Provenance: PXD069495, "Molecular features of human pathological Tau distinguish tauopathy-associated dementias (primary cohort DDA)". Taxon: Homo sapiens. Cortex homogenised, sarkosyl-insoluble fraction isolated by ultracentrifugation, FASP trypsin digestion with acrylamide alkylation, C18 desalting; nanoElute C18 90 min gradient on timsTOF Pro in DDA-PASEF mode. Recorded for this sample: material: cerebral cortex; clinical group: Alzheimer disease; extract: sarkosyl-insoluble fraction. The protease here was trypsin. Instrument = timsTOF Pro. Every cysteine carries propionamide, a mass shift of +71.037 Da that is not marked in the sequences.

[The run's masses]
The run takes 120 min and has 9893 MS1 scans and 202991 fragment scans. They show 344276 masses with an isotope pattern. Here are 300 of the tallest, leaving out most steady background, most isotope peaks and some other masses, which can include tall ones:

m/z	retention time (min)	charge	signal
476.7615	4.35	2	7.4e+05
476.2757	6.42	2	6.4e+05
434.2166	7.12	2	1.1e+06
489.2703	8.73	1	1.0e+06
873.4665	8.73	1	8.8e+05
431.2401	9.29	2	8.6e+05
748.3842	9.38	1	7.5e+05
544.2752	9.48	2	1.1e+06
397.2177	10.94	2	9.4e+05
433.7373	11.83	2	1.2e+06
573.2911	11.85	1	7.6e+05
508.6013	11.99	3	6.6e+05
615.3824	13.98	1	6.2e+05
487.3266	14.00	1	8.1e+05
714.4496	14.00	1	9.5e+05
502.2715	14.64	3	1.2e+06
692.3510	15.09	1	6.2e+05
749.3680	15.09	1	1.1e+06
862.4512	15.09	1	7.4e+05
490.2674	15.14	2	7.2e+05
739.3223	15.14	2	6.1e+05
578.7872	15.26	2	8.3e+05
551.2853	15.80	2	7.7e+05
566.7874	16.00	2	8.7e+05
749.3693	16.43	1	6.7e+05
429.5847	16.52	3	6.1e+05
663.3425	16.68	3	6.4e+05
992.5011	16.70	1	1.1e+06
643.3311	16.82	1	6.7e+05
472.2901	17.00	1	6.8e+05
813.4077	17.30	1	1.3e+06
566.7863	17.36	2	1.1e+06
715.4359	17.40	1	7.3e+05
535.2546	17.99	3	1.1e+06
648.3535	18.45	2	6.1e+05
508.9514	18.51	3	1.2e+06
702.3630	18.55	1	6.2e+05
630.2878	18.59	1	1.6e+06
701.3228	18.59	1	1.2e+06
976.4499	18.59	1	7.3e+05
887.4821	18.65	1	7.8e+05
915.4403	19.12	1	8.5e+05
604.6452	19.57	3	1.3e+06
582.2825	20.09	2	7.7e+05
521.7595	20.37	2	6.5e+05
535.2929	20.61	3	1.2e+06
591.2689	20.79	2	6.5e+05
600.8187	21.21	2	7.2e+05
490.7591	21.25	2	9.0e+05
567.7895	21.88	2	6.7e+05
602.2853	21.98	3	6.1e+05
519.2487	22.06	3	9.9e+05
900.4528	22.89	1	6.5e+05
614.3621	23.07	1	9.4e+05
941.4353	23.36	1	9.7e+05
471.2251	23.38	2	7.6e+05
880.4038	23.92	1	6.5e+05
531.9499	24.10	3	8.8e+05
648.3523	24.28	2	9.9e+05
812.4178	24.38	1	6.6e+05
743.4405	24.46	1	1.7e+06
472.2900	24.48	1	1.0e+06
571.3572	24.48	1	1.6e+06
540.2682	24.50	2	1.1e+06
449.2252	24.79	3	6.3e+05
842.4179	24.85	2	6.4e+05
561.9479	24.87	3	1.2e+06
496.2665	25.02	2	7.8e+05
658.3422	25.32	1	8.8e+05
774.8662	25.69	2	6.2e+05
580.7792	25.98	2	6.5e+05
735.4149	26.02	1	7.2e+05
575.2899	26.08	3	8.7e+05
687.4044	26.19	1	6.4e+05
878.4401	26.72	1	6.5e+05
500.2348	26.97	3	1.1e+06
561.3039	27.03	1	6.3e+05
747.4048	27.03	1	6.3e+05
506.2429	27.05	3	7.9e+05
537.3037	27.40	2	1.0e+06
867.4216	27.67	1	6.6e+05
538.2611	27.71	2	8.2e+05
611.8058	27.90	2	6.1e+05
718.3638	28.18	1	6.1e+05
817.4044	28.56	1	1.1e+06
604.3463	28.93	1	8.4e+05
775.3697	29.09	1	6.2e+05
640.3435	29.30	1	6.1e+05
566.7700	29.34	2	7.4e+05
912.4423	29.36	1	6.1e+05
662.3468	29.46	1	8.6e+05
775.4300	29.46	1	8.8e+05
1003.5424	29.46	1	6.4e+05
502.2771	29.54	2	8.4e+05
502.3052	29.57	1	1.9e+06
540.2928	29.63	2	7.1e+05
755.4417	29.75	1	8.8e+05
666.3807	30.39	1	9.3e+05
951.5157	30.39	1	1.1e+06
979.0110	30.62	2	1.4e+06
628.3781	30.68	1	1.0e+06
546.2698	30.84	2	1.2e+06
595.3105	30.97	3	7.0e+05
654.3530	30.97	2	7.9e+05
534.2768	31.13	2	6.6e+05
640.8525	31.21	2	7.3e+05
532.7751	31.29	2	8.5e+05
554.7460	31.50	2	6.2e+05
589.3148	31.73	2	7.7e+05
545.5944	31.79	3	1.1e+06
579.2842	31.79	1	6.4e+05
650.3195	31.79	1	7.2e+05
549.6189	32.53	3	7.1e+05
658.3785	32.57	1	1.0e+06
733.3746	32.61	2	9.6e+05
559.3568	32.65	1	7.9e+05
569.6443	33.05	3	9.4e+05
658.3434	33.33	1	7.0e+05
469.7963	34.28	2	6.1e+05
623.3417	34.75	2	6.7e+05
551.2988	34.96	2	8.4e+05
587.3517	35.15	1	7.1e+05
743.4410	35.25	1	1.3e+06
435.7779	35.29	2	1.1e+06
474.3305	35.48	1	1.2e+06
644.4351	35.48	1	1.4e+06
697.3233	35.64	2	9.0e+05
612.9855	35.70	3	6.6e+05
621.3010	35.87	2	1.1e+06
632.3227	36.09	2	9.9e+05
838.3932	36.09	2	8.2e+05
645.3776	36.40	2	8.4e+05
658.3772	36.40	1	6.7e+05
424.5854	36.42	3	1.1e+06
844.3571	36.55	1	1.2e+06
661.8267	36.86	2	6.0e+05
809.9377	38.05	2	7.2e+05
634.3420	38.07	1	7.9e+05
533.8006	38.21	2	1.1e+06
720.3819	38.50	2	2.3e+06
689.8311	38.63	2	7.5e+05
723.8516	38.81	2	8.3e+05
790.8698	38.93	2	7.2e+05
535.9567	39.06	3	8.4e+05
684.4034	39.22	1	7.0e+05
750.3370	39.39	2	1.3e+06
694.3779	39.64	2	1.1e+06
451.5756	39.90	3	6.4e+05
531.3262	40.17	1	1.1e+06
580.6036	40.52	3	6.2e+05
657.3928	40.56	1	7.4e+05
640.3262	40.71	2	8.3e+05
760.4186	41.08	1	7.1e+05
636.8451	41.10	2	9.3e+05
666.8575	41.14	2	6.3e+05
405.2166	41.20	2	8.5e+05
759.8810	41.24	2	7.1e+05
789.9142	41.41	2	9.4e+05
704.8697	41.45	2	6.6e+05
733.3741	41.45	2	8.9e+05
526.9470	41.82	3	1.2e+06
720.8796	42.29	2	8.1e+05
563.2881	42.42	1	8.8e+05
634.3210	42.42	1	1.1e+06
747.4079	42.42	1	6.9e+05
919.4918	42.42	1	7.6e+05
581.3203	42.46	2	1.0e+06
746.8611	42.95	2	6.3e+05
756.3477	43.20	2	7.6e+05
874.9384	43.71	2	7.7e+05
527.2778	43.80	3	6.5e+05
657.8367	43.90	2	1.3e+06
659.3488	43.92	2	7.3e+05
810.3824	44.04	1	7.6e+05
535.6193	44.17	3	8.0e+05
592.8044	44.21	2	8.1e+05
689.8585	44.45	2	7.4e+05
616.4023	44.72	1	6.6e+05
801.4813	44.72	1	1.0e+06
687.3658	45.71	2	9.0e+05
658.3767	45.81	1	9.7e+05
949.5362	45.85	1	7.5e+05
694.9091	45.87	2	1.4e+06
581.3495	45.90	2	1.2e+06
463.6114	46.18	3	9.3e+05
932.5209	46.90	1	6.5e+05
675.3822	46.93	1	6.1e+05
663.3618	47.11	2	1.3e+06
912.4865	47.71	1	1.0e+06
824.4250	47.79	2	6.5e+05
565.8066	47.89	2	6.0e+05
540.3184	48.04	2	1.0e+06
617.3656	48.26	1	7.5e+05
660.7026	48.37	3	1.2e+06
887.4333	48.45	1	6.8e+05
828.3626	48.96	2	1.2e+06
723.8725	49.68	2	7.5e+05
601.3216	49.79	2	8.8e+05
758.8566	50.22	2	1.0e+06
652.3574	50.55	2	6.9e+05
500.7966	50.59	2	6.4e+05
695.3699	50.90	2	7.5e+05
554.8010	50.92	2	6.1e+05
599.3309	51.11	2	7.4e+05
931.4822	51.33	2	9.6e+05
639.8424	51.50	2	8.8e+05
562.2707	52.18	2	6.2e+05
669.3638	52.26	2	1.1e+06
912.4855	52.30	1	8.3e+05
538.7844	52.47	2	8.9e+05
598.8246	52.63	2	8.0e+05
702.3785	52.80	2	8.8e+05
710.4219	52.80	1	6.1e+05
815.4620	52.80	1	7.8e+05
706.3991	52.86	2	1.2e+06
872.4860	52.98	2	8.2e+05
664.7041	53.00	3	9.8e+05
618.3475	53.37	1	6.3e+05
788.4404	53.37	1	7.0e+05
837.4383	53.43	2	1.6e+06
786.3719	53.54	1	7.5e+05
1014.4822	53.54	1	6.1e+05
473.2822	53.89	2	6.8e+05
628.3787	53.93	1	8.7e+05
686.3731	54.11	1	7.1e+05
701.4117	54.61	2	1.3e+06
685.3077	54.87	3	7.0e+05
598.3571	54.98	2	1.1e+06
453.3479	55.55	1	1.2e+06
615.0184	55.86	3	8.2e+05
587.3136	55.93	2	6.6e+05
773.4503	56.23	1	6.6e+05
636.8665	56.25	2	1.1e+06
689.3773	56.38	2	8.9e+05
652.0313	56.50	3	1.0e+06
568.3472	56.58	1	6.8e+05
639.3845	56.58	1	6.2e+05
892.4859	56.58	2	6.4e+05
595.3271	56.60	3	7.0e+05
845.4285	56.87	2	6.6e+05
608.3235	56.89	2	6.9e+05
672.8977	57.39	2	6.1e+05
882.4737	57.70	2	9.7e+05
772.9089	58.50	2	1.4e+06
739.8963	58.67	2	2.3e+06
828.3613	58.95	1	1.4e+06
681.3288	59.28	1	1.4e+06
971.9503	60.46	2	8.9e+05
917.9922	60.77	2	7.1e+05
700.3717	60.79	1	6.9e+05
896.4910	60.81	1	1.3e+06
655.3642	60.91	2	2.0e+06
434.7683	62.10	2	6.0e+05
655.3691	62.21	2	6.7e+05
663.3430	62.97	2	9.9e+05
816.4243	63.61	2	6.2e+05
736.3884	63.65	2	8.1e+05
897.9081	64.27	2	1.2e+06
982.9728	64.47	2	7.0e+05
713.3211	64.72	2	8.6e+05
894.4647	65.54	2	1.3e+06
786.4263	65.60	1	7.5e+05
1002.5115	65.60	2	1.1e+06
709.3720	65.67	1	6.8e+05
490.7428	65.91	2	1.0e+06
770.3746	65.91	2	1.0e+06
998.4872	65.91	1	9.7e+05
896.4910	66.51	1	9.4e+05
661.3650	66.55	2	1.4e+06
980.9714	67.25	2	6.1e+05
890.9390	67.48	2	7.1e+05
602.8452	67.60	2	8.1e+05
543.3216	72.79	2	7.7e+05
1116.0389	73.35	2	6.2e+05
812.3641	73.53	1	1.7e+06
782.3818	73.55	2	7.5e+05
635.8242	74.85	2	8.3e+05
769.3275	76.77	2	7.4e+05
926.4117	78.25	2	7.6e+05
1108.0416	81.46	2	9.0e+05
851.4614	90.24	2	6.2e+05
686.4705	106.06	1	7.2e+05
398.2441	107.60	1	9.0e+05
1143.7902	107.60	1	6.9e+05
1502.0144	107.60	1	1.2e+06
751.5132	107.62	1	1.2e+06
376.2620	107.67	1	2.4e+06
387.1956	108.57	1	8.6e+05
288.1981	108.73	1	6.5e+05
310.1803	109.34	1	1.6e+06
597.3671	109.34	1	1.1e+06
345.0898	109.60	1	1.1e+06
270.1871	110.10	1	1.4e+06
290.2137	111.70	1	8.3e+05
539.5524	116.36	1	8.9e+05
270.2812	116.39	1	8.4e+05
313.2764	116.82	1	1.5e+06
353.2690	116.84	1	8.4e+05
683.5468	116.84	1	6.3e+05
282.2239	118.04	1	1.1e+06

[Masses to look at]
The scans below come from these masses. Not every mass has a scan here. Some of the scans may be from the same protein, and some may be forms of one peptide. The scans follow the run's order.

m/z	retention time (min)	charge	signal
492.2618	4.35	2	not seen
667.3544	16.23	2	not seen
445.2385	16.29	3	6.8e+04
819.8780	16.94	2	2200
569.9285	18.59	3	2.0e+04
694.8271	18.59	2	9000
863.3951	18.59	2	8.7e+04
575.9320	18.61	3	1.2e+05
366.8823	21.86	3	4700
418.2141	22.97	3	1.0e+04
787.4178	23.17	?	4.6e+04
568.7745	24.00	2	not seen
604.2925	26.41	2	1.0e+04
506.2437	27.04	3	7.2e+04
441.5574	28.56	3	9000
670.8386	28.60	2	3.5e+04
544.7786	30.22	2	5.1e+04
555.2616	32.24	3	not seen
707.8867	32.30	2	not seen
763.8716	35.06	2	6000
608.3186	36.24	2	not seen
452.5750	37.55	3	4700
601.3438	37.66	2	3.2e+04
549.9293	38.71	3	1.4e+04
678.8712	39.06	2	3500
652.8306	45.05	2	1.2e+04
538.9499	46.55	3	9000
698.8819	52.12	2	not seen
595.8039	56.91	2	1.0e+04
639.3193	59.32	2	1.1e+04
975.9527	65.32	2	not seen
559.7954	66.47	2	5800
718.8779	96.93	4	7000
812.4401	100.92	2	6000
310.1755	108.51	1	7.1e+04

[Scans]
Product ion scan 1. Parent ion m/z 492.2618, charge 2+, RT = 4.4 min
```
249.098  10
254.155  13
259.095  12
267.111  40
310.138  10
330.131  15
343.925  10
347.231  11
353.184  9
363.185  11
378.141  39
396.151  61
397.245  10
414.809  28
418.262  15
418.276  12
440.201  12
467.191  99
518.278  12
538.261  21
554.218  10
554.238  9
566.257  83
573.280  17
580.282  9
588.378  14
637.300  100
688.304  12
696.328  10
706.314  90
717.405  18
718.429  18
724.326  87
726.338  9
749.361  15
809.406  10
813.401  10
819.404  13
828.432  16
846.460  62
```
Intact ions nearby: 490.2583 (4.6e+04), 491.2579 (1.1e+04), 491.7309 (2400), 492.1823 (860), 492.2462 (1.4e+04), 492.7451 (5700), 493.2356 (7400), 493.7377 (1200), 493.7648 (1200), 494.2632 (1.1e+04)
Peak annotations:
ion	m/z
b2-18	249.098
int(EE)	259.095
b2	267.111
int(EEA)	330.131
y3	347.231
b3-18	378.141
b3	396.151
y4	418.262
b4	467.191
a5	538.261
b5	566.257
y6	588.378
b6	637.300
b7-18	706.314
y7	717.405
b7	724.326
b8-18	819.404
y8-18	828.432
y8	846.460
Interpretation: HEEAVASLK
Confidence: very strong

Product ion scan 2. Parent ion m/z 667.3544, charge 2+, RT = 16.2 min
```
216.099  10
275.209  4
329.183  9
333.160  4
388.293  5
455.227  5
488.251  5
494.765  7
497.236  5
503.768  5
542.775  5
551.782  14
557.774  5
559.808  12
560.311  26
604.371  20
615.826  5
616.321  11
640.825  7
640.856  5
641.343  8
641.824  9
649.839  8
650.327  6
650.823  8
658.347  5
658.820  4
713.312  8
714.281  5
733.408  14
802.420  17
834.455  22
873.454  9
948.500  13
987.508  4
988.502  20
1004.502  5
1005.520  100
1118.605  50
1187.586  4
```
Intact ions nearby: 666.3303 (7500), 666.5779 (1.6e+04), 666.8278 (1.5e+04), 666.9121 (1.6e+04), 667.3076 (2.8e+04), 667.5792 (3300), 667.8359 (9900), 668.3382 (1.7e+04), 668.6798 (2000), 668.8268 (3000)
Peak annotations:
ion	m/z
b2	216.099
y2	275.209
b3	329.183
y3	388.293
y10^2	559.808
y5	604.371
parent-18^2	658.347
b7-17	713.312
y6	733.408
y7	834.455
y8	948.500
y9-18	987.508
y9-17	988.502
y9	1005.520
y10	1118.605
b11	1187.586
Interpretation: SQIGNTESELKK
Confidence: very strong
Probable co-eluting peptide: AEQMASVQNAQR, charge 2, m/z 666.82; its peaks: y5 616.321, y7 802.420, y8 873.454, y9 1004.502

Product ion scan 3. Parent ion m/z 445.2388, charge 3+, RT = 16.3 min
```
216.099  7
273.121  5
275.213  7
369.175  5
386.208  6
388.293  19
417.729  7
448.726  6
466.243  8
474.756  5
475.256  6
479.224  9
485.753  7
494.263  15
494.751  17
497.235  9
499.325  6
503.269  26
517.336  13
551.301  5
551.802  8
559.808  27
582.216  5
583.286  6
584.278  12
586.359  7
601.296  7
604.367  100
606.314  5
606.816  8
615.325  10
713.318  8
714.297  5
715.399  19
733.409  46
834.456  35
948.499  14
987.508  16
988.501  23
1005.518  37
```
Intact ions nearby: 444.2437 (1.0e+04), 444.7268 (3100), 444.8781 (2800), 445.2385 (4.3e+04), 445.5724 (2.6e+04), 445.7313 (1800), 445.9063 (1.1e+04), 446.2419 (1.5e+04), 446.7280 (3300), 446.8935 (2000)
Same neutral mass as scan 2, at another charge and at about the same time. Recurring here: scan 2's y2, y3, y5, y6, y7, y8, y9 and y10^2.
Peak annotations:
ion	m/z
b2	216.099
int(GNT)	273.121
y2	275.213
b4-17	369.175
b4	386.208
y3	388.293
y7^2	417.729
y8-17^2	466.243
y8^2	474.756
y8^2 iso1	475.256
y9-18^2	494.263
y9-17^2	494.751
y4-18	499.325
y9^2	503.269
y4	517.336
y10-17^2	551.301
y10^2	559.808
b6-18	583.286
b6-17	584.278
y5-18	586.359
b6	601.296
y5	604.367
y11-17^2	615.325
b7-17	713.318
y6-18	715.399
y6	733.409
y7	834.456
y8	948.499
y9-18	987.508
y9-17	988.501
y9	1005.518
Interpretation: SQIGNTESELKK
Confidence: very strong

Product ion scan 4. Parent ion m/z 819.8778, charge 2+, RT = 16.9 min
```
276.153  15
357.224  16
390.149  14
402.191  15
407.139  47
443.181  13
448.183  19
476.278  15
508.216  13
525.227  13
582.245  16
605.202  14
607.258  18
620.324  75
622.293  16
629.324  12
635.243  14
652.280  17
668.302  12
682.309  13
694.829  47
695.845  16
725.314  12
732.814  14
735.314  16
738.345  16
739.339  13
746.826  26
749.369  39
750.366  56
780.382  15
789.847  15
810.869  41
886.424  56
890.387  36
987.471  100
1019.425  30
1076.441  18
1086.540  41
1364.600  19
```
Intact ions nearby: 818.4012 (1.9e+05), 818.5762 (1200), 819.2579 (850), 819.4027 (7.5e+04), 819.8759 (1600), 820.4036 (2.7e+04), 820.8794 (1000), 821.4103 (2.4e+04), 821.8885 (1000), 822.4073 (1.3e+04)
Peak annotations:
ion	m/z
y2	276.153
b3-18	407.139
y4	476.278
b10^2	582.245
y6	620.324
b5-17	635.243
b5	652.280
b12^2	682.309
y12^2	694.829
b6-18	735.314
y13^2	738.345
b13^2	746.826
y7	749.369
parent-18^2	810.869
y8	886.424
b7	890.387
y9	987.471
b8	1019.425
b9	1076.441
y10	1086.540
Interpretation: YSCQVTHEGSTVEK
Confidence: very strong

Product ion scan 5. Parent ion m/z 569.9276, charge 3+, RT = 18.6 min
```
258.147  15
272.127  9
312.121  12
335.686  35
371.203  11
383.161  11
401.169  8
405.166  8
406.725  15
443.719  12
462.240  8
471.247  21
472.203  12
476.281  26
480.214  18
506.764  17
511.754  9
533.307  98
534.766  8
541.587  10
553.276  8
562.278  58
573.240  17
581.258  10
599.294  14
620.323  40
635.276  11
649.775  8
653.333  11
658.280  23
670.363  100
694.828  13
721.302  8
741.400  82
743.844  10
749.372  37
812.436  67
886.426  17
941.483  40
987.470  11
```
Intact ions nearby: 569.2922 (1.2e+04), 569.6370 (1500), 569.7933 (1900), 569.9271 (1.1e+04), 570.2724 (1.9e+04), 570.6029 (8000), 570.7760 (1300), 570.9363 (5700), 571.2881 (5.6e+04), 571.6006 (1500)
Peak annotations: no ion series assigned
Interpretation: no reliable match

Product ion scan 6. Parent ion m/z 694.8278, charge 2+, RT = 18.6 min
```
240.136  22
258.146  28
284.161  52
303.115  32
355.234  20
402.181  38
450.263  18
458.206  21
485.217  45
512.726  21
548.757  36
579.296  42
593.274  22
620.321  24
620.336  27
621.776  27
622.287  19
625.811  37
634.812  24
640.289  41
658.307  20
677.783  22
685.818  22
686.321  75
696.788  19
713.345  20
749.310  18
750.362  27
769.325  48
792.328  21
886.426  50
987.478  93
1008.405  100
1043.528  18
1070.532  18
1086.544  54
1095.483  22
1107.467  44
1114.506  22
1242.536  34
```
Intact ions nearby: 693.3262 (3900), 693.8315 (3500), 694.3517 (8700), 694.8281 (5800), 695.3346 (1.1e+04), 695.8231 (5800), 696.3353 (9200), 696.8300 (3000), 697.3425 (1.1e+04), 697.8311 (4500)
Compared with scan 4, the neutral mass is about 250.10 Da lighter. The peaks in common include that scan's y6, y8, y9 and y10. Shifted by that mass, divided by the ion's charge: that scan's b5 to 402.181 (b3 here), b7 to 640.289 (b5 here), b8 to 769.325 (b6 here), b13^2 to 621.776 (b11^2 here).
Peak annotations:
ion	m/z
y2-18	258.146
b2	303.115
b3	402.181
b4-18	485.217
y6	620.321
b11^2	621.776
b5-18	622.287
b5	640.289
parent-18^2	685.818
parent-17^2	686.321
b6	769.325
y8	886.426
y9	987.478
y10	1086.544
b10-18	1095.483
b11	1242.536
Interpretation: CQVTHEGSTVEK
Confidence: very strong

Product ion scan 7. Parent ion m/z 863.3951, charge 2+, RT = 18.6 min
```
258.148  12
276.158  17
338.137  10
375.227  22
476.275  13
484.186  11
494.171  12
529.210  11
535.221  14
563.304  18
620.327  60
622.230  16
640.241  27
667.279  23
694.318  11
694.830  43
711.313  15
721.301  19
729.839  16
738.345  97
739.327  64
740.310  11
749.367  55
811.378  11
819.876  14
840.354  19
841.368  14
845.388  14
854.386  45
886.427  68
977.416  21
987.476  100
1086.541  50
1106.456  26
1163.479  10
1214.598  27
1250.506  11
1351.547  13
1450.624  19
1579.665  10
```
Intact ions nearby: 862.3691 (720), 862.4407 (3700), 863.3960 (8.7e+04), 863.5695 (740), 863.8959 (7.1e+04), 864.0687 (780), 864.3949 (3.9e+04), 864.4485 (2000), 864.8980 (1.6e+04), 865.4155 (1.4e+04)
Relative to scan 4, this peptide measures about 87.03 Da heavier. Shared peaks include scan 4's y4, y6, y7, y8, y9, y10, y12^2 and y13^2. Shifted by that mass: that scan's b7 to 977.416 (b8 here), b8 to 1106.456 (b9 here), b9 to 1163.479 (b10 here).
Peak annotations:
ion	m/z
y2-18	258.148
y2	276.158
b3	338.137
y3	375.227
y4	476.275
b4-18	494.171
y5	563.304
y6	620.327
b5-18	622.230
b5	640.241
b12-18^2	667.279
y12^2	694.830
b6-18	721.301
y13-17^2	729.839
y13^2	738.345
y7	749.367
y14^2	819.876
b7	840.354
parent-18^2	854.386
y8	886.427
b8	977.416
y9	987.476
y10	1086.541
b9	1106.456
b10	1163.479
y11	1214.598
b11	1250.506
b12	1351.547
b13	1450.624
b14	1579.665
Interpretation: SYSCQVTHEGSTVEK
Confidence: very strong

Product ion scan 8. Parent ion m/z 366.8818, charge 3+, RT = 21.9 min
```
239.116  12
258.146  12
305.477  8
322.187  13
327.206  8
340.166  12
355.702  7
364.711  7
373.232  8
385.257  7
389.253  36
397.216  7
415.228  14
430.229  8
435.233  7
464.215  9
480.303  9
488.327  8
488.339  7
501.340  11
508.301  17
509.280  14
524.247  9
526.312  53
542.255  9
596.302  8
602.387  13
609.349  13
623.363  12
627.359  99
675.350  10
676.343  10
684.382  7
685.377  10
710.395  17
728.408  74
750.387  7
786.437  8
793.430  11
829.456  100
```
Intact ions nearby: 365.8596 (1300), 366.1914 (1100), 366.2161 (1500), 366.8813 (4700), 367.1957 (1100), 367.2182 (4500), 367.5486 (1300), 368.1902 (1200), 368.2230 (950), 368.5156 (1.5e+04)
Peak annotations:
ion	m/z
int(TH)	239.116
int(TTH)	340.166
b7^2	355.702
y6^2	364.711
y3	389.253
b8-18^2	397.216
y7^2	415.228
y4-18	508.301
y4-17	509.280
y4	526.312
y5-18	609.349
y5	627.359
b7	710.395
y6	728.408
b8-18	793.430
y7	829.456
Interpretation: VGLTTTHTLR
Confidence: very strong

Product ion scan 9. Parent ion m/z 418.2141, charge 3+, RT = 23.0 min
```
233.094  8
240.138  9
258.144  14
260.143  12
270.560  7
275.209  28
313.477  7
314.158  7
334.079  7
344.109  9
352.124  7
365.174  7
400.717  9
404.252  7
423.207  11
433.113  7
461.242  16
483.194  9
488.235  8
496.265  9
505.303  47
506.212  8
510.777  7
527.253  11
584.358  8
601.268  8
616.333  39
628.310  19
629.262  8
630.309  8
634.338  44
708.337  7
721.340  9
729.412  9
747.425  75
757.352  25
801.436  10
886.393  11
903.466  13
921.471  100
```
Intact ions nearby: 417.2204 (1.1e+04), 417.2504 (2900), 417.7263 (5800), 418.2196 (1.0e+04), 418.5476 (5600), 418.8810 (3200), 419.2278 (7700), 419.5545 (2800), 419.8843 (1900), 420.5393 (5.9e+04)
Peak annotations:
ion	m/z
b2	233.094
int(EK)	258.144
y2	275.209
b3-18	314.158
y3	404.252
y7^2	461.242
int(ETEK)	488.235
y4	505.303
b4	506.212
y8^2	510.777
y5-18	616.333
y5	634.338
y6-18	729.412
y6	747.425
y7-18	903.466
y7	921.471
Interpretation: MTVCLETEKK
Confidence: very strong

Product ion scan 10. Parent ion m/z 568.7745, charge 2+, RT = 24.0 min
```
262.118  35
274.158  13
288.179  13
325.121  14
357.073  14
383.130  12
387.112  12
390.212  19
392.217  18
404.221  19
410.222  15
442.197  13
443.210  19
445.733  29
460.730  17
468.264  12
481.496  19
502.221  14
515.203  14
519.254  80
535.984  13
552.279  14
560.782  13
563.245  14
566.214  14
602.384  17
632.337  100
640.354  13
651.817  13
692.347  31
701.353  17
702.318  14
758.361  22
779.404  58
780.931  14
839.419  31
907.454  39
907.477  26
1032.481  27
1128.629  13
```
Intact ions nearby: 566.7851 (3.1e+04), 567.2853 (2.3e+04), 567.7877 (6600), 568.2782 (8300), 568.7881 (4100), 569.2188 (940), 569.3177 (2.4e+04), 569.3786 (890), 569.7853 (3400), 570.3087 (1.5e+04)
Peak annotations:
ion	m/z
y3	390.212
y4-17	502.221
y4	519.254
y5	632.337
y6	779.404
y7	907.454
Interpretation: NDQFLESQR
Confidence: very strong

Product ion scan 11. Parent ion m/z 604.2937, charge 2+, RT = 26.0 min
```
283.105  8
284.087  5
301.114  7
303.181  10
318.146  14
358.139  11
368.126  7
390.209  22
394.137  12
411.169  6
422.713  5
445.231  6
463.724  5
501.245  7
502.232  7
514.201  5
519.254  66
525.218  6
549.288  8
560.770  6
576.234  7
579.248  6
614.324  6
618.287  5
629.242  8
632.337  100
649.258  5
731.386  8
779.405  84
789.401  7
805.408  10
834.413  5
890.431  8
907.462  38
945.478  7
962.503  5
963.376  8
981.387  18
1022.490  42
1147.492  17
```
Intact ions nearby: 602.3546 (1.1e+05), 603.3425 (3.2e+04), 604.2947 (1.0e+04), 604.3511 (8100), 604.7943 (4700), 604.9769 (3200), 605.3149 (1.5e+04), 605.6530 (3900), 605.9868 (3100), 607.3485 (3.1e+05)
Compared with scan 10, this peptide measures about 71.04 Da heavier. Recurring here: that scan's y3, y4, y5, y6 and y7.
Peak annotations:
ion	m/z
b3-18	283.105
b3-17	284.087
b3	301.114
y2	303.181
y3	390.209
y7-18^2	445.231
y4-18	501.245
y4	519.254
y5-18	614.324
y5	632.337
y6	779.405
y7-17	890.431
y7	907.462
y8	1022.490
Interpretation: ANDQFLESQR
Confidence: very strong

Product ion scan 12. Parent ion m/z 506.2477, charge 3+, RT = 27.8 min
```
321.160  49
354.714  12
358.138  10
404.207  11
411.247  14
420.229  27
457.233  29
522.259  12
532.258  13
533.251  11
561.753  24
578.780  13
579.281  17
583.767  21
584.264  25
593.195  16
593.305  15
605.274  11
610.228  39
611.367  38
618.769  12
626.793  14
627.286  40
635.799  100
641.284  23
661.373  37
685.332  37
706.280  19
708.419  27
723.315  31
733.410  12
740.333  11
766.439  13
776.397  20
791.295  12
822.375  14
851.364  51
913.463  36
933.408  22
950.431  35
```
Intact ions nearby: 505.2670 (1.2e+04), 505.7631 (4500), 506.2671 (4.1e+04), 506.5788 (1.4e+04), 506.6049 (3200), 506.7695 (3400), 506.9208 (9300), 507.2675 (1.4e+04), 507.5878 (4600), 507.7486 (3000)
Peak annotations:
ion	m/z
y2	321.160
int(NNE)	358.138
y3	420.229
y7^2	457.233
y9^2	578.780
y9^2 iso1	579.281
y10-18^2	626.793
y10-17^2	627.286
y10^2	635.799
y5	661.373
y11^2	685.332
y6	776.397
y7	913.463
Interpretation: FVNNEHDLQVCK
Confidence: very strong

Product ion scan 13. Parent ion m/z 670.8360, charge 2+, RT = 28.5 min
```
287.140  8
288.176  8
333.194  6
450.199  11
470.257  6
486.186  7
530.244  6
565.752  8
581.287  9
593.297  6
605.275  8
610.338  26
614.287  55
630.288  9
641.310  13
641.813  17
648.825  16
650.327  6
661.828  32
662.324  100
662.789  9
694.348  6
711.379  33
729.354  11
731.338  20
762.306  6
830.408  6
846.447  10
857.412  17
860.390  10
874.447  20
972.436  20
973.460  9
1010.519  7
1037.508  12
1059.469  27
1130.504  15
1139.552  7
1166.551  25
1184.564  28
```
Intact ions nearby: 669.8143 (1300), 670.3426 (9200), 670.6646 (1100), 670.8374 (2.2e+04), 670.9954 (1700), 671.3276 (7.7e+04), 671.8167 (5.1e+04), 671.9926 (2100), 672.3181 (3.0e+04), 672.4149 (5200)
Peak annotations:
ion	m/z
y2-17	287.140
y3-17	450.199
b5-17	593.297
b5	610.338
y4	630.288
parent-18^2	661.828
parent-17^2	662.324
b6-17	694.348
b6	711.379
y5	731.338
a7	846.447
b7-17	857.412
y6	860.390
b7	874.447
y7	973.460
b8	1037.508
b9	1166.551
y9	1184.564
Interpretation: RPNLETYYER
Confidence: very strong
Probable co-eluting peptide: DPASDQMQHWK, charge 2, m/z 671.80; its peaks: y2 333.194, b5 486.186, y5 729.354, y7 972.436, y8 1059.469, y9 1130.504

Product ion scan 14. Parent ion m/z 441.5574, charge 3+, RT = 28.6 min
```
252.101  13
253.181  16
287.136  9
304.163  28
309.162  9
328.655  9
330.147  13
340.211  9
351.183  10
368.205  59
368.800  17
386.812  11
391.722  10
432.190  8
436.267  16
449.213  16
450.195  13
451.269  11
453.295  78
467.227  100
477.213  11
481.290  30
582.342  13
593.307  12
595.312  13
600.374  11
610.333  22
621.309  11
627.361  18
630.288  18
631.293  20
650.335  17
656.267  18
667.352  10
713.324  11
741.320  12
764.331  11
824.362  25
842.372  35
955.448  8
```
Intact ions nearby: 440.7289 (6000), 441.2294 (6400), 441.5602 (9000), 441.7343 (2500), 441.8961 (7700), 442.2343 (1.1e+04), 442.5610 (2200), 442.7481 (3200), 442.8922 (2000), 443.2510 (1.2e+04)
Against scan 13, this peptide measures about 18.01 Da lighter. The peaks in common include that scan's b5 and y4. Shifted by that mass: scan 13's y5 to 713.324, y6 to 842.372, y7 to 955.448.
Peak annotations:
ion	m/z
y2-17	287.136
y2	304.163
a3	340.211
b3-17	351.183
b3	368.205
y3-18	449.213
y3-17	450.195
a4	453.295
y3	467.227
b4	481.290
a5	582.342
b5-17	593.307
b5	610.333
y4	630.288
y5	713.324
y6-18	824.362
y6	842.372
y7	955.448
Interpretation: RPNLET[-18.0106]YYER
Confidence: strong

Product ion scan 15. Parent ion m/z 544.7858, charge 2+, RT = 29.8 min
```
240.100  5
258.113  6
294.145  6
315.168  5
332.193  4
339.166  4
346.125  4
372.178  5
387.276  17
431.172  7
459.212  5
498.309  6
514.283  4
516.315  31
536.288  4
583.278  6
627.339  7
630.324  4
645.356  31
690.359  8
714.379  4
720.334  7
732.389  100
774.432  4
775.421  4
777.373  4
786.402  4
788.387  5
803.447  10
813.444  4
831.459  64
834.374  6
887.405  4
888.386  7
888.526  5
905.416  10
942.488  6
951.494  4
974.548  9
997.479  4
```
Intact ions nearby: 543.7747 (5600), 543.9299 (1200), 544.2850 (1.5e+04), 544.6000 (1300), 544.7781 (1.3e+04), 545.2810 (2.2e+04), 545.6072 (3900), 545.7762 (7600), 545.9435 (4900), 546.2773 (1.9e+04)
Peak annotations:
ion	m/z
b2-18	240.100
b2	258.113
int(QVS)	315.168
b3-18	339.166
int(SEE)	346.125
int(EEL)	372.178
y3	387.276
int(SEEL)	459.212
y4-18	498.309
y4	516.315
y5	645.356
y6-18	714.379
y6	732.389
y7-18	813.444
y7	831.459
y8-17	942.488
Interpretation: EQVSEELVR
Confidence: very strong

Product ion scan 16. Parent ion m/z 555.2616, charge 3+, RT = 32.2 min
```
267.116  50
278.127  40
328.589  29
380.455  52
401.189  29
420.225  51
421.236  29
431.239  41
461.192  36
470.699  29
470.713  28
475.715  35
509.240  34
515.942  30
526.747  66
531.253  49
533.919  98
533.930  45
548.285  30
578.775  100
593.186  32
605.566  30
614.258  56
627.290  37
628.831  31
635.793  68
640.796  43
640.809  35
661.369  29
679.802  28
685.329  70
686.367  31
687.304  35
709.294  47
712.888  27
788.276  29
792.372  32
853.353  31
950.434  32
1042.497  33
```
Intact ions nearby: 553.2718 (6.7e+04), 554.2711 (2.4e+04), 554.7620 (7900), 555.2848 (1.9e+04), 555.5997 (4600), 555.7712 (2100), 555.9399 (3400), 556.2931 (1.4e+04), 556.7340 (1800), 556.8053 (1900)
Compared with scan 12, the neutral mass is about 147.04 Da heavier. The peaks in common include that scan's y3, y5, y9^2, y10^2 and y11^2.
Peak annotations:
ion	m/z
a2	267.116
y3	420.225
y4-17	531.253
parent-64^3	533.919
y4	548.285
y9^2	578.775
b10-17^2	614.258
y10^2	635.793
y5	661.369
y11^2	685.329
b6-64	687.304
y8	1042.497
Interpretation: M[+15.9949]FVNNEHDLQVCK
Confidence: very strong

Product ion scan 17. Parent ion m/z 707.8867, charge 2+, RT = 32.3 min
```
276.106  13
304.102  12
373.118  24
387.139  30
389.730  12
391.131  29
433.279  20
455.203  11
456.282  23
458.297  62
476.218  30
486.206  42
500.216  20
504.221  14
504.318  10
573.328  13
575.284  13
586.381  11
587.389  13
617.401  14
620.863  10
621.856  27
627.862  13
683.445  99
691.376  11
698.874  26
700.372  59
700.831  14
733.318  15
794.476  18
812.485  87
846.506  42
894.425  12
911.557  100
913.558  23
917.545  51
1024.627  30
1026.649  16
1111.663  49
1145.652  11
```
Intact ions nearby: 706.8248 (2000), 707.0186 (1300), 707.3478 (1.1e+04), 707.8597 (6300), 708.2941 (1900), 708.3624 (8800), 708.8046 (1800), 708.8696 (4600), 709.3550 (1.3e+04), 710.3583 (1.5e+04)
Peak annotations:
ion	m/z
a2	276.106
b2	304.102
b3-18	373.118
b3	391.131
y8^2	456.282
y4	458.297
a4	476.218
b4-18	486.206
b4	504.221
y9-17^2	504.318
y5	586.381
y11^2	620.863
y6	683.445
parent-18^2	698.874
y7-18	794.476
y7	812.485
y8	911.557
y9	1024.627
y10	1111.663
Interpretation: CESIVEPKPTLK
Confidence: very strong

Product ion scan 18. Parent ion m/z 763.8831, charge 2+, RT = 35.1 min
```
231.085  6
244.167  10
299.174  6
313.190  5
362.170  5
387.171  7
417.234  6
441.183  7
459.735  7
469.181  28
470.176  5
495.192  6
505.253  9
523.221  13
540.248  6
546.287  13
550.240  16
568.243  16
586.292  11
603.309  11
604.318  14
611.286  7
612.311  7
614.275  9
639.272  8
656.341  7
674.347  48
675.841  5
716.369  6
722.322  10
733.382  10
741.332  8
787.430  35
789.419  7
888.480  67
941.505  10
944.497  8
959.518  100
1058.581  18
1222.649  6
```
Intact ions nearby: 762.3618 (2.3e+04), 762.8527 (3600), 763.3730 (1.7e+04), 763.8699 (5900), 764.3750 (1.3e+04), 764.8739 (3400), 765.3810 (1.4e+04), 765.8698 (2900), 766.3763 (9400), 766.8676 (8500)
Peak annotations:
ion	m/z
y2	244.167
y3-18	313.190
a4	441.183
b4	469.181
a5	540.248
y5	546.287
b5-18	550.240
b5	568.243
y6	603.309
a6	611.286
b6	639.272
y7-18	656.341
y7	674.347
y13-18^2	675.841
b7-18	722.322
y8	787.430
b8-64	789.419
y9	888.480
y10-18	941.505
y10	959.518
y11	1058.581
Interpretation: TGM[+15.9949]YVATLAGSQSPK
Confidence: very strong

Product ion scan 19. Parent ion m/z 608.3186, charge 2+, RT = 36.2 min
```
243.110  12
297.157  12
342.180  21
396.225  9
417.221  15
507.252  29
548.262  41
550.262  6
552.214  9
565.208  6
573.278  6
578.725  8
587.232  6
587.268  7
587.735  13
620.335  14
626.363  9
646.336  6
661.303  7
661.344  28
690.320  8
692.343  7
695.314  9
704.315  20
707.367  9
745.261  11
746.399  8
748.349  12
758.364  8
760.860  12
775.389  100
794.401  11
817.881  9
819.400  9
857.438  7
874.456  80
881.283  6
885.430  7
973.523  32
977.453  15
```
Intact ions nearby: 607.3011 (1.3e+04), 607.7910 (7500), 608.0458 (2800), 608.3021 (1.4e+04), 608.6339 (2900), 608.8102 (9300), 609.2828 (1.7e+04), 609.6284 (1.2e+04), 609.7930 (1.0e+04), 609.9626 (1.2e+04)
Peak annotations:
ion	m/z
b3	243.110
b4	342.180
y3	417.221
y4	548.262
y5	661.344
y6-17	758.364
y6	775.389
y7-17	857.438
y7	874.456
y8	973.523
Interpretation: GGQVVNLMNQR
Confidence: very strong

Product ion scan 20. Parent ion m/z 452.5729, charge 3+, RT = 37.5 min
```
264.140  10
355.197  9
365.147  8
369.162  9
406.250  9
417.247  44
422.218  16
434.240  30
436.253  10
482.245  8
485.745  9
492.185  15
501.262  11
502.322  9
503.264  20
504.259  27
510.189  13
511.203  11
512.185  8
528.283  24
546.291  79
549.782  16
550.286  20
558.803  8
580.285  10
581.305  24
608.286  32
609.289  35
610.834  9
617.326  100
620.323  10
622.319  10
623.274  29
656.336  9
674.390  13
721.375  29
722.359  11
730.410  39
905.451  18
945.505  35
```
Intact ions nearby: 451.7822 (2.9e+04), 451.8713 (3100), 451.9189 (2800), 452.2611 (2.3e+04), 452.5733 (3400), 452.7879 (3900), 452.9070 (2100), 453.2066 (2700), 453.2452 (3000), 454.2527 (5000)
Peak annotations:
ion	m/z
b3	355.197
int(PPC)	369.162
y3	417.247
b4-18	434.240
int(PPCL)	482.245
y8^2	501.262
y4-18	528.283
y4	546.291
y9^2	549.782
y9^2 iso1	550.286
b5-18	608.286
y5	617.326
b6-18	721.375
b6-17	722.359
y6	730.410
Interpretation: EKPPCLAELER
Confidence: very strong

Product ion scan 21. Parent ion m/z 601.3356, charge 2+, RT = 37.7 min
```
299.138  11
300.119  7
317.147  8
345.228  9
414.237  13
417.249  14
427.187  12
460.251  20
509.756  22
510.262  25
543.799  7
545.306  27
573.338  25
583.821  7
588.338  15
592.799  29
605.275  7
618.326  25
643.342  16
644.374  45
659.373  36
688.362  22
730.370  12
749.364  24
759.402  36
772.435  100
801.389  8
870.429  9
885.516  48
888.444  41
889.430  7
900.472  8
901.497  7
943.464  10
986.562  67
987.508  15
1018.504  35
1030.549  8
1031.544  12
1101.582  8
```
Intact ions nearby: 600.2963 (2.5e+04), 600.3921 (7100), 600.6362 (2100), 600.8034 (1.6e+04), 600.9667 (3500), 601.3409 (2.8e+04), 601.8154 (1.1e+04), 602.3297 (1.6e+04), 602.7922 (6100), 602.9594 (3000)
Peak annotations:
ion	m/z
b3-18	299.138
b3-17	300.119
b3	317.147
y3	417.249
y4	545.306
y5	644.374
y6	772.435
y7	885.516
y8	986.562
Interpretation: SQTLQVQLER
Confidence: very strong

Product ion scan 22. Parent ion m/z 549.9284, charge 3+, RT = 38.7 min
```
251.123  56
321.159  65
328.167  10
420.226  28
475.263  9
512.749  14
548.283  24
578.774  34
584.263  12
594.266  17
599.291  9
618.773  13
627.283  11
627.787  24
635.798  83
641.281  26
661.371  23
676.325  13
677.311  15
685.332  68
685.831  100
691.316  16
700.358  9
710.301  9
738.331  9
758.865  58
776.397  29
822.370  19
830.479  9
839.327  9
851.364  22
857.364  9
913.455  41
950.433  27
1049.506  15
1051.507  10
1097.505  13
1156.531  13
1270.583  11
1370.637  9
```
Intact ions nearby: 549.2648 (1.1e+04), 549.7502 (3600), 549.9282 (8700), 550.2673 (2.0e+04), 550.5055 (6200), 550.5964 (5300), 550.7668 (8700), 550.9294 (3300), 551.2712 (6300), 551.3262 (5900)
Relative to scan 16, this peptide measures about 16.00 Da lighter. The peaks in common include scan 16's y3, y4, y5, y9^2, y10^2 and y11^2.
Peak annotations:
ion	m/z
a2	251.123
y2	321.159
y3	420.226
y8-18^2	512.749
y4	548.283
y9^2	578.774
y10-17^2	627.283
y10^2	635.798
y5	661.371
y11-18^2	676.325
y11^2	685.332
y11^2 iso1	685.831
y12^2	758.865
y6	776.397
y7	913.455
y9	1156.531
y10	1270.583
Interpretation: MFVNNEHDLQVCK
Confidence: very strong

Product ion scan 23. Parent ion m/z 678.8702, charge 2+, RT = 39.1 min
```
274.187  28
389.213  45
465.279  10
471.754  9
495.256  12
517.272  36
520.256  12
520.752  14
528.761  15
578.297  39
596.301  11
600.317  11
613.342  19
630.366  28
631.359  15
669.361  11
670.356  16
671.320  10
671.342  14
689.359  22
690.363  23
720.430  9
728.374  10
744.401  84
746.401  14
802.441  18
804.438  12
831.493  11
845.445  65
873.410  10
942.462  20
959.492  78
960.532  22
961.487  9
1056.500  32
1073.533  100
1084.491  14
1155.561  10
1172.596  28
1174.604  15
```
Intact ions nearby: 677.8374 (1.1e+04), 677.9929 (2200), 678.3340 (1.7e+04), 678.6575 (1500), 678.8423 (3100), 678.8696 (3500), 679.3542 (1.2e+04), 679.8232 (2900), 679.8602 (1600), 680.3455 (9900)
Peak annotations:
ion	m/z
y2	274.187
y3	389.213
b5-17	495.256
y4	517.272
y9-17^2	528.761
y10-17^2	578.297
b6-17	596.301
parent-17^2	670.356
y6	744.401
y7	845.445
y8-17	942.462
y8	959.492
y9-17	1056.500
y9	1073.533
y10-17	1155.561
y10	1172.596
Interpretation: LAVNNTNLQDVR
Confidence: very strong

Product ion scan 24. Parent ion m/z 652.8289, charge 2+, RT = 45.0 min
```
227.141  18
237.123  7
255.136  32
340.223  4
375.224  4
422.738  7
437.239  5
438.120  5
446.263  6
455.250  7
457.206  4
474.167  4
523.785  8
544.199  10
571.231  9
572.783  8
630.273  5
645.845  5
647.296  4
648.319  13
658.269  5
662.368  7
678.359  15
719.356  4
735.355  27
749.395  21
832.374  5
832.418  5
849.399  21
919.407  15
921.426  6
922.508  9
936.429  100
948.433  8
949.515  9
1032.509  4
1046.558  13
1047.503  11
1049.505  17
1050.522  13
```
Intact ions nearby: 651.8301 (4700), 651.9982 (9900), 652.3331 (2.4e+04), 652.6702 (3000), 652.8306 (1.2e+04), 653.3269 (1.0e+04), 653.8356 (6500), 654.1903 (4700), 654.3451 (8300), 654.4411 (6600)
Peak annotations:
ion	m/z
y3	375.224
y4	446.263
y6	678.359
y7	749.395
Interpretation: DPRWATMADLK with an M+1 precursor
Confidence: weak

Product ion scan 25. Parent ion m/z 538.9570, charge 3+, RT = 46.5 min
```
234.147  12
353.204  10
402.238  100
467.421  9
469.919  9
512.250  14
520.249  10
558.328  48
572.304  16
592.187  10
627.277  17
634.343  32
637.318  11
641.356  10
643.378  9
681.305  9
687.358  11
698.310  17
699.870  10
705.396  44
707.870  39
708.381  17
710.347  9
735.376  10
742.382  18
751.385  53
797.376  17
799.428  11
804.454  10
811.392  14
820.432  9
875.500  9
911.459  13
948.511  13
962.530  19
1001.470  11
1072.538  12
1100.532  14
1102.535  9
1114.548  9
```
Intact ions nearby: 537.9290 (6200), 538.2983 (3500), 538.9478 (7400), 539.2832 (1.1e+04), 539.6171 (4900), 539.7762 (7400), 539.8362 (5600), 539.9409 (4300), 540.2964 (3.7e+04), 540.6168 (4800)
Peak annotations:
ion	m/z
y2	234.147
y7^2	353.204
y4	402.238
y6	558.328
y13-18^2	641.356
y7	705.396
y14^2	707.870
y15-18^2	742.382
y15^2	751.385
y8	804.454
b8	811.392
y9	875.500
y10	962.530
b11	1114.548
Interpretation: LSDVTHSAVFGVPASK
Confidence: very strong

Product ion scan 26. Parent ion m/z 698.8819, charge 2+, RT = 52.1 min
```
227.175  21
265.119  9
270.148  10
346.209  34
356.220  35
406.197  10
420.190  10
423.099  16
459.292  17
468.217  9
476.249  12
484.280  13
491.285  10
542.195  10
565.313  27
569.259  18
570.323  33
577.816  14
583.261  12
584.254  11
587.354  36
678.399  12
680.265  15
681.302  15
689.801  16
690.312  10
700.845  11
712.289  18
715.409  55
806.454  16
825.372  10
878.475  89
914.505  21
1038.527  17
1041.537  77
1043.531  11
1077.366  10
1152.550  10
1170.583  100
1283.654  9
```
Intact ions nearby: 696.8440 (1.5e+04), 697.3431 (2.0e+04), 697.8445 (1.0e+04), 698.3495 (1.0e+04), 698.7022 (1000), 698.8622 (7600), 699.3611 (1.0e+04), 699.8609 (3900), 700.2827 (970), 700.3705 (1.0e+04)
Peak annotations:
ion	m/z
b2	227.175
y3	346.209
b3	356.220
int(IEY)	406.197
int(YQQ)	420.190
y4	459.292
int(IEYY)	569.259
y5-17	570.323
y5	587.354
y6	715.409
y7	878.475
y8	1041.537
y9	1170.583
y10	1283.654
Interpretation: LIEYYQQLAQK
Confidence: very strong

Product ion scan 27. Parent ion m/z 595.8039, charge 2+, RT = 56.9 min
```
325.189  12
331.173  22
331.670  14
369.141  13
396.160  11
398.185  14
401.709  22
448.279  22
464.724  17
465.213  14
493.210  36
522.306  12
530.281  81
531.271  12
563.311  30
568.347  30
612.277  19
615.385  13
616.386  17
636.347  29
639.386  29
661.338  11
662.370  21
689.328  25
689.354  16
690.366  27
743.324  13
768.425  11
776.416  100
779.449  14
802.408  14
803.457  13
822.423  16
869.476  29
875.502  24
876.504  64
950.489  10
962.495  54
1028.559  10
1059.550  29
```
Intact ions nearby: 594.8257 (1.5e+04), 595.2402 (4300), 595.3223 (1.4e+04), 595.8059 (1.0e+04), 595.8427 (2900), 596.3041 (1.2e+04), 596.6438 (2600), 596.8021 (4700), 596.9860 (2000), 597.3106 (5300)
Peak annotations:
ion	m/z
int(PWN)	398.185
y4	448.279
y9^2	530.281
y5	563.311
int(PWNVD)	612.277
y6	662.370
b6	743.324
y7	776.416
y8	962.495
y9	1059.550
Interpretation: MPWNVDTLSK
Confidence: very strong

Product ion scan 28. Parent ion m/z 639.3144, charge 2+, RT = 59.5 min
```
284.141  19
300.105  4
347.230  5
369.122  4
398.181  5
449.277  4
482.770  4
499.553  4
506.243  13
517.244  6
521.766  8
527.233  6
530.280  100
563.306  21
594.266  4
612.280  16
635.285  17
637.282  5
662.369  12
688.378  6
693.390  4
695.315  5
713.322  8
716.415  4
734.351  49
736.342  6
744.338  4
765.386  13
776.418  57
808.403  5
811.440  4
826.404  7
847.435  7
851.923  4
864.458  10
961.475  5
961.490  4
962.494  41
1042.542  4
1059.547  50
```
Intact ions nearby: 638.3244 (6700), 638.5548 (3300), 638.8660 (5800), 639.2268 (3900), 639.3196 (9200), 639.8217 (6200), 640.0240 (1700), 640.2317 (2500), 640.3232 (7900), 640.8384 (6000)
Against scan 27, the neutral mass is about 87.02 Da heavier. The peaks in common include that scan's y5, y6, y7, y8, y9 and y9^2.
Peak annotations:
ion	m/z
int(PW)	284.141
y3	347.230
int(PWN)	398.181
y9-17^2	521.766
y9^2	530.280
y5	563.306
int(PWNVD)	612.280
y6	662.369
int(PWNVDT)	713.322
y7	776.418
y8	962.494
y9	1059.547
Interpretation: SMPWNVDTLSK
Confidence: very strong

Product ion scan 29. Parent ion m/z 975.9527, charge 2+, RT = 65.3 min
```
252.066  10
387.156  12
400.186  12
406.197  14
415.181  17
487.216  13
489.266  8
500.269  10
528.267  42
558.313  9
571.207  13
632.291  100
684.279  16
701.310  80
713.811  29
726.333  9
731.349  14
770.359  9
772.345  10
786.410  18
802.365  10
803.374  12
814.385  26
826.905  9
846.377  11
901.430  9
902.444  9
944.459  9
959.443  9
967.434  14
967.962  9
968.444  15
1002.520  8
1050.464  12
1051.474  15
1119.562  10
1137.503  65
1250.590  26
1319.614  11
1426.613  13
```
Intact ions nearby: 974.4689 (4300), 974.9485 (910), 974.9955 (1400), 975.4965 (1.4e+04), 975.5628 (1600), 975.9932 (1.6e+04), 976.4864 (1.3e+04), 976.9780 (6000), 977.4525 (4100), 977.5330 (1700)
Peak annotations:
ion	m/z
b4	387.156
y4	406.197
b6-17	571.207
y6	632.291
b7-17	684.279
b7	701.310
y7	731.349
b8	814.385
y8	846.377
b9	901.430
parent-17^2	967.434
y10	1050.464
y10 iso1	1051.474
y11	1137.503
y12	1250.590
b13	1319.614
Interpretation: AAEDSNLISGFDVPEGSDK
Confidence: strong

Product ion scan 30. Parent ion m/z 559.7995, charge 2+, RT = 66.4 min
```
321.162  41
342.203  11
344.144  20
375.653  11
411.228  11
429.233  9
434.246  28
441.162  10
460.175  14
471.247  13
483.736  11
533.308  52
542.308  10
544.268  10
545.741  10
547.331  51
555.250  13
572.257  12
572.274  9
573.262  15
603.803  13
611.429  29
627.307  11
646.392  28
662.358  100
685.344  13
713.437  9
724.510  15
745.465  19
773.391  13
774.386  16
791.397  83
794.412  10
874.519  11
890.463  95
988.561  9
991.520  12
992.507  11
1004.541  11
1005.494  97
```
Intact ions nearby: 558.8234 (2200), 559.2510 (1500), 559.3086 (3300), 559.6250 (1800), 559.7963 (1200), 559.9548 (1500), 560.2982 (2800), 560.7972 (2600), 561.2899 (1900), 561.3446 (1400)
Peak annotations:
ion	m/z
y2	321.162
int(DIL)	342.203
int(DVE)	344.144
y3	434.246
int(EDIL)	471.247
a5	544.268
y4	547.331
b5	572.257
y5	662.358
b6	685.344
y6-18	773.391
y6-17	774.386
y6	791.397
y7	890.463
y8	1005.494
Interpretation: IDVEDILCK
Confidence: very strong

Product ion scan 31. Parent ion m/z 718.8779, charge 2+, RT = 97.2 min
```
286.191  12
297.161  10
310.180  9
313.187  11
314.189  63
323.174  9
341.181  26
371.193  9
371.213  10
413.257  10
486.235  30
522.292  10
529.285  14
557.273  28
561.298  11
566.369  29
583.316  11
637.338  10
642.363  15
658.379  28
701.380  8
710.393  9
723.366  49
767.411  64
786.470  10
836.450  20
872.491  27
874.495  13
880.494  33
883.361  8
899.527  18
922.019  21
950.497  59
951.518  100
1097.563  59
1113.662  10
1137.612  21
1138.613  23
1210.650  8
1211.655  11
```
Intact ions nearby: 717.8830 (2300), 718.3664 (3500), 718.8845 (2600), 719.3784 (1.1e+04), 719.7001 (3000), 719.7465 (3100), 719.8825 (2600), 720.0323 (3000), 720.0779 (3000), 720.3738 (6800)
Peak annotations:
ion	m/z
y2	310.180
b4	486.235
b5	557.273
y5	710.393
y6	767.411
y7	880.494
y9	1137.612
y9 iso1	1138.613
Interpretation: ADIWALGCLLYK
Confidence: strong

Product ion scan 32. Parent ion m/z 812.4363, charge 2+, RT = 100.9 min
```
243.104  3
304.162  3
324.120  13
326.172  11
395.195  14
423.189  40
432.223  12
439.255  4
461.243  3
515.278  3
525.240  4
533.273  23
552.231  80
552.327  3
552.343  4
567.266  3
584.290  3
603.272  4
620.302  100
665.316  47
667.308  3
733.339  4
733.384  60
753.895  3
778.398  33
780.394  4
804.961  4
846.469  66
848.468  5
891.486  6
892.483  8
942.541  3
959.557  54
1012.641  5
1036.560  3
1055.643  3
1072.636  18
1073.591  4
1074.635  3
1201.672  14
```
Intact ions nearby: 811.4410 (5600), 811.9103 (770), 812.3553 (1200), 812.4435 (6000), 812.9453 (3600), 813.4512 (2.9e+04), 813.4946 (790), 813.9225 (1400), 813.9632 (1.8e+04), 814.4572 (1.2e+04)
Peak annotations:
ion	m/z
y2	304.162
b3	324.120
int(PVE)	326.172
a4	395.195
b4	423.189
y3	432.223
int(PVEL)	439.255
y4	533.273
b5	552.231
int(PVELL)	552.343
y5-17	603.272
y5	620.302
b6	665.316
y6	733.384
b7	778.398
y7	846.469
b8	891.486
y8	959.557
y9	1072.636
b10-18	1073.591
y10	1201.672
Interpretation: [-17.0265]-QDPVELLLLSTQER
Confidence: very strong

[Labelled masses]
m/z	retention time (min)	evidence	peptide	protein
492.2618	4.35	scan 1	HEEAVASLK	DLG3
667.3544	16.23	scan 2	SQIGNTESELKK	GDAP1
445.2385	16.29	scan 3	SQIGNTESELKK	GDAP1
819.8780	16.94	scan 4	YSCQVTHEGSTVEK	IGLC2 (or a close relative)
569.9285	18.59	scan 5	unknown	-
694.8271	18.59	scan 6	CQVTHEGSTVEK	IGLC2 (or a close relative)
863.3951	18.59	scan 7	SYSCQVTHEGSTVEK	IGLC2 (or a close relative)
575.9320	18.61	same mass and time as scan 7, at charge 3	SYSCQVTHEGSTVEK	IGLC2 (or a close relative)
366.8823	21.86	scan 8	VGLTTTHTLR	EPM2AIP1
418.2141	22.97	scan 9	MTVCLETEKK	BLVRA
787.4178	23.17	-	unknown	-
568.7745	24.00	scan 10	NDQFLESQR	RABEP1
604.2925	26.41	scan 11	ANDQFLESQR	RABEP1
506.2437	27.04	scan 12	FVNNEHDLQVCK	AAK1
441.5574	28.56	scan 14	RPNLET[-18.0106]YYER	GDAP1
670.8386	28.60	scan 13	RPNLETYYER	GDAP1
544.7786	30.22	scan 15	EQVSEELVR	RABEP1
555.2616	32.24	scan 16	M[+15.9949]FVNNEHDLQVCK	AAK1
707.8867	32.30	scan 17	CESIVEPKPTLK	P2RX7
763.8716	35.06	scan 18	TGM[+15.9949]YVATLAGSQSPK	SLC6A7
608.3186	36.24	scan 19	GGQVVNLMNQR	AAK1
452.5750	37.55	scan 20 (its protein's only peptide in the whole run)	EKPPCLAELER	SPOCK2 (rests on one peptide)
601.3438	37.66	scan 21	SQTLQVQLER	RABEP1
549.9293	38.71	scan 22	MFVNNEHDLQVCK	AAK1
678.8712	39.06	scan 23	LAVNNTNLQDVR	DLG3
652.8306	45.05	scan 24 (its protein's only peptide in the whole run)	DPRWATMADLK with an M+1 precursor (uncertain)	KIF1C, if the peptide is right (rests on one peptide)
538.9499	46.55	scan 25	LSDVTHSAVFGVPASK	AAK1
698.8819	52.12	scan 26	LIEYYQQLAQK	DCTN4
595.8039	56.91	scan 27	MPWNVDTLSK	CDC37
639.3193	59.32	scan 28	SMPWNVDTLSK	CDC37
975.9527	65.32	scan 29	AAEDSNLISGFDVPEGSDK	AAK1
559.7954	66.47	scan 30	IDVEDILCK	TBC1D15 (or a close relative)
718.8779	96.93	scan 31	ADIWALGCLLYK	AAK1 (or a close relative)
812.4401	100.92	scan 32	[-17.0265]-QDPVELLLLSTQER	DAGLA
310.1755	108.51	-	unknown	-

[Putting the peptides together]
- Scans 1 and 23: 2 peptides of Disks large homolog 3 (DLG3, Q92796). These scans cover residues 279-299 of its 817 residues.
- Scans 2, 3, 13 and 14: 2 peptides of Ganglioside-induced differentiation-associated protein 1 (GDAP1, Q8TB36). These scans cover residues 162-173 and 273-282 of its 358 residues.
- Scans 4, 6 and 7: 3 peptides of Immunoglobulin lambda constant 2 (IGLC2, P0DOY2). These scans cover residues 84-98 of its 106 residues. Each could also come from a close relative.
- Scans 10, 11, 15 and 21: 4 peptides of Rab GTPase-binding effector protein 1 (RABEP1, Q15276). These scans cover residues 283-292, 636-644 and 825-834 of its 862 residues.
- Scans 12, 16, 19, 22, 25, 29 and 31: 6 peptides of AP2-associated protein kinase 1 (AAK1, Q2M2I8). These scans cover residues 76-88, 131-141, 243-254, 636-651 and 894-912 of its 961 residues. 1 of the peptides could also come from a close relative.
- Scans 27 and 28: 2 peptides of Hsp90 co-chaperone Cdc37 (CDC37, Q16543). These scans cover residues 111-121 of its 378 residues.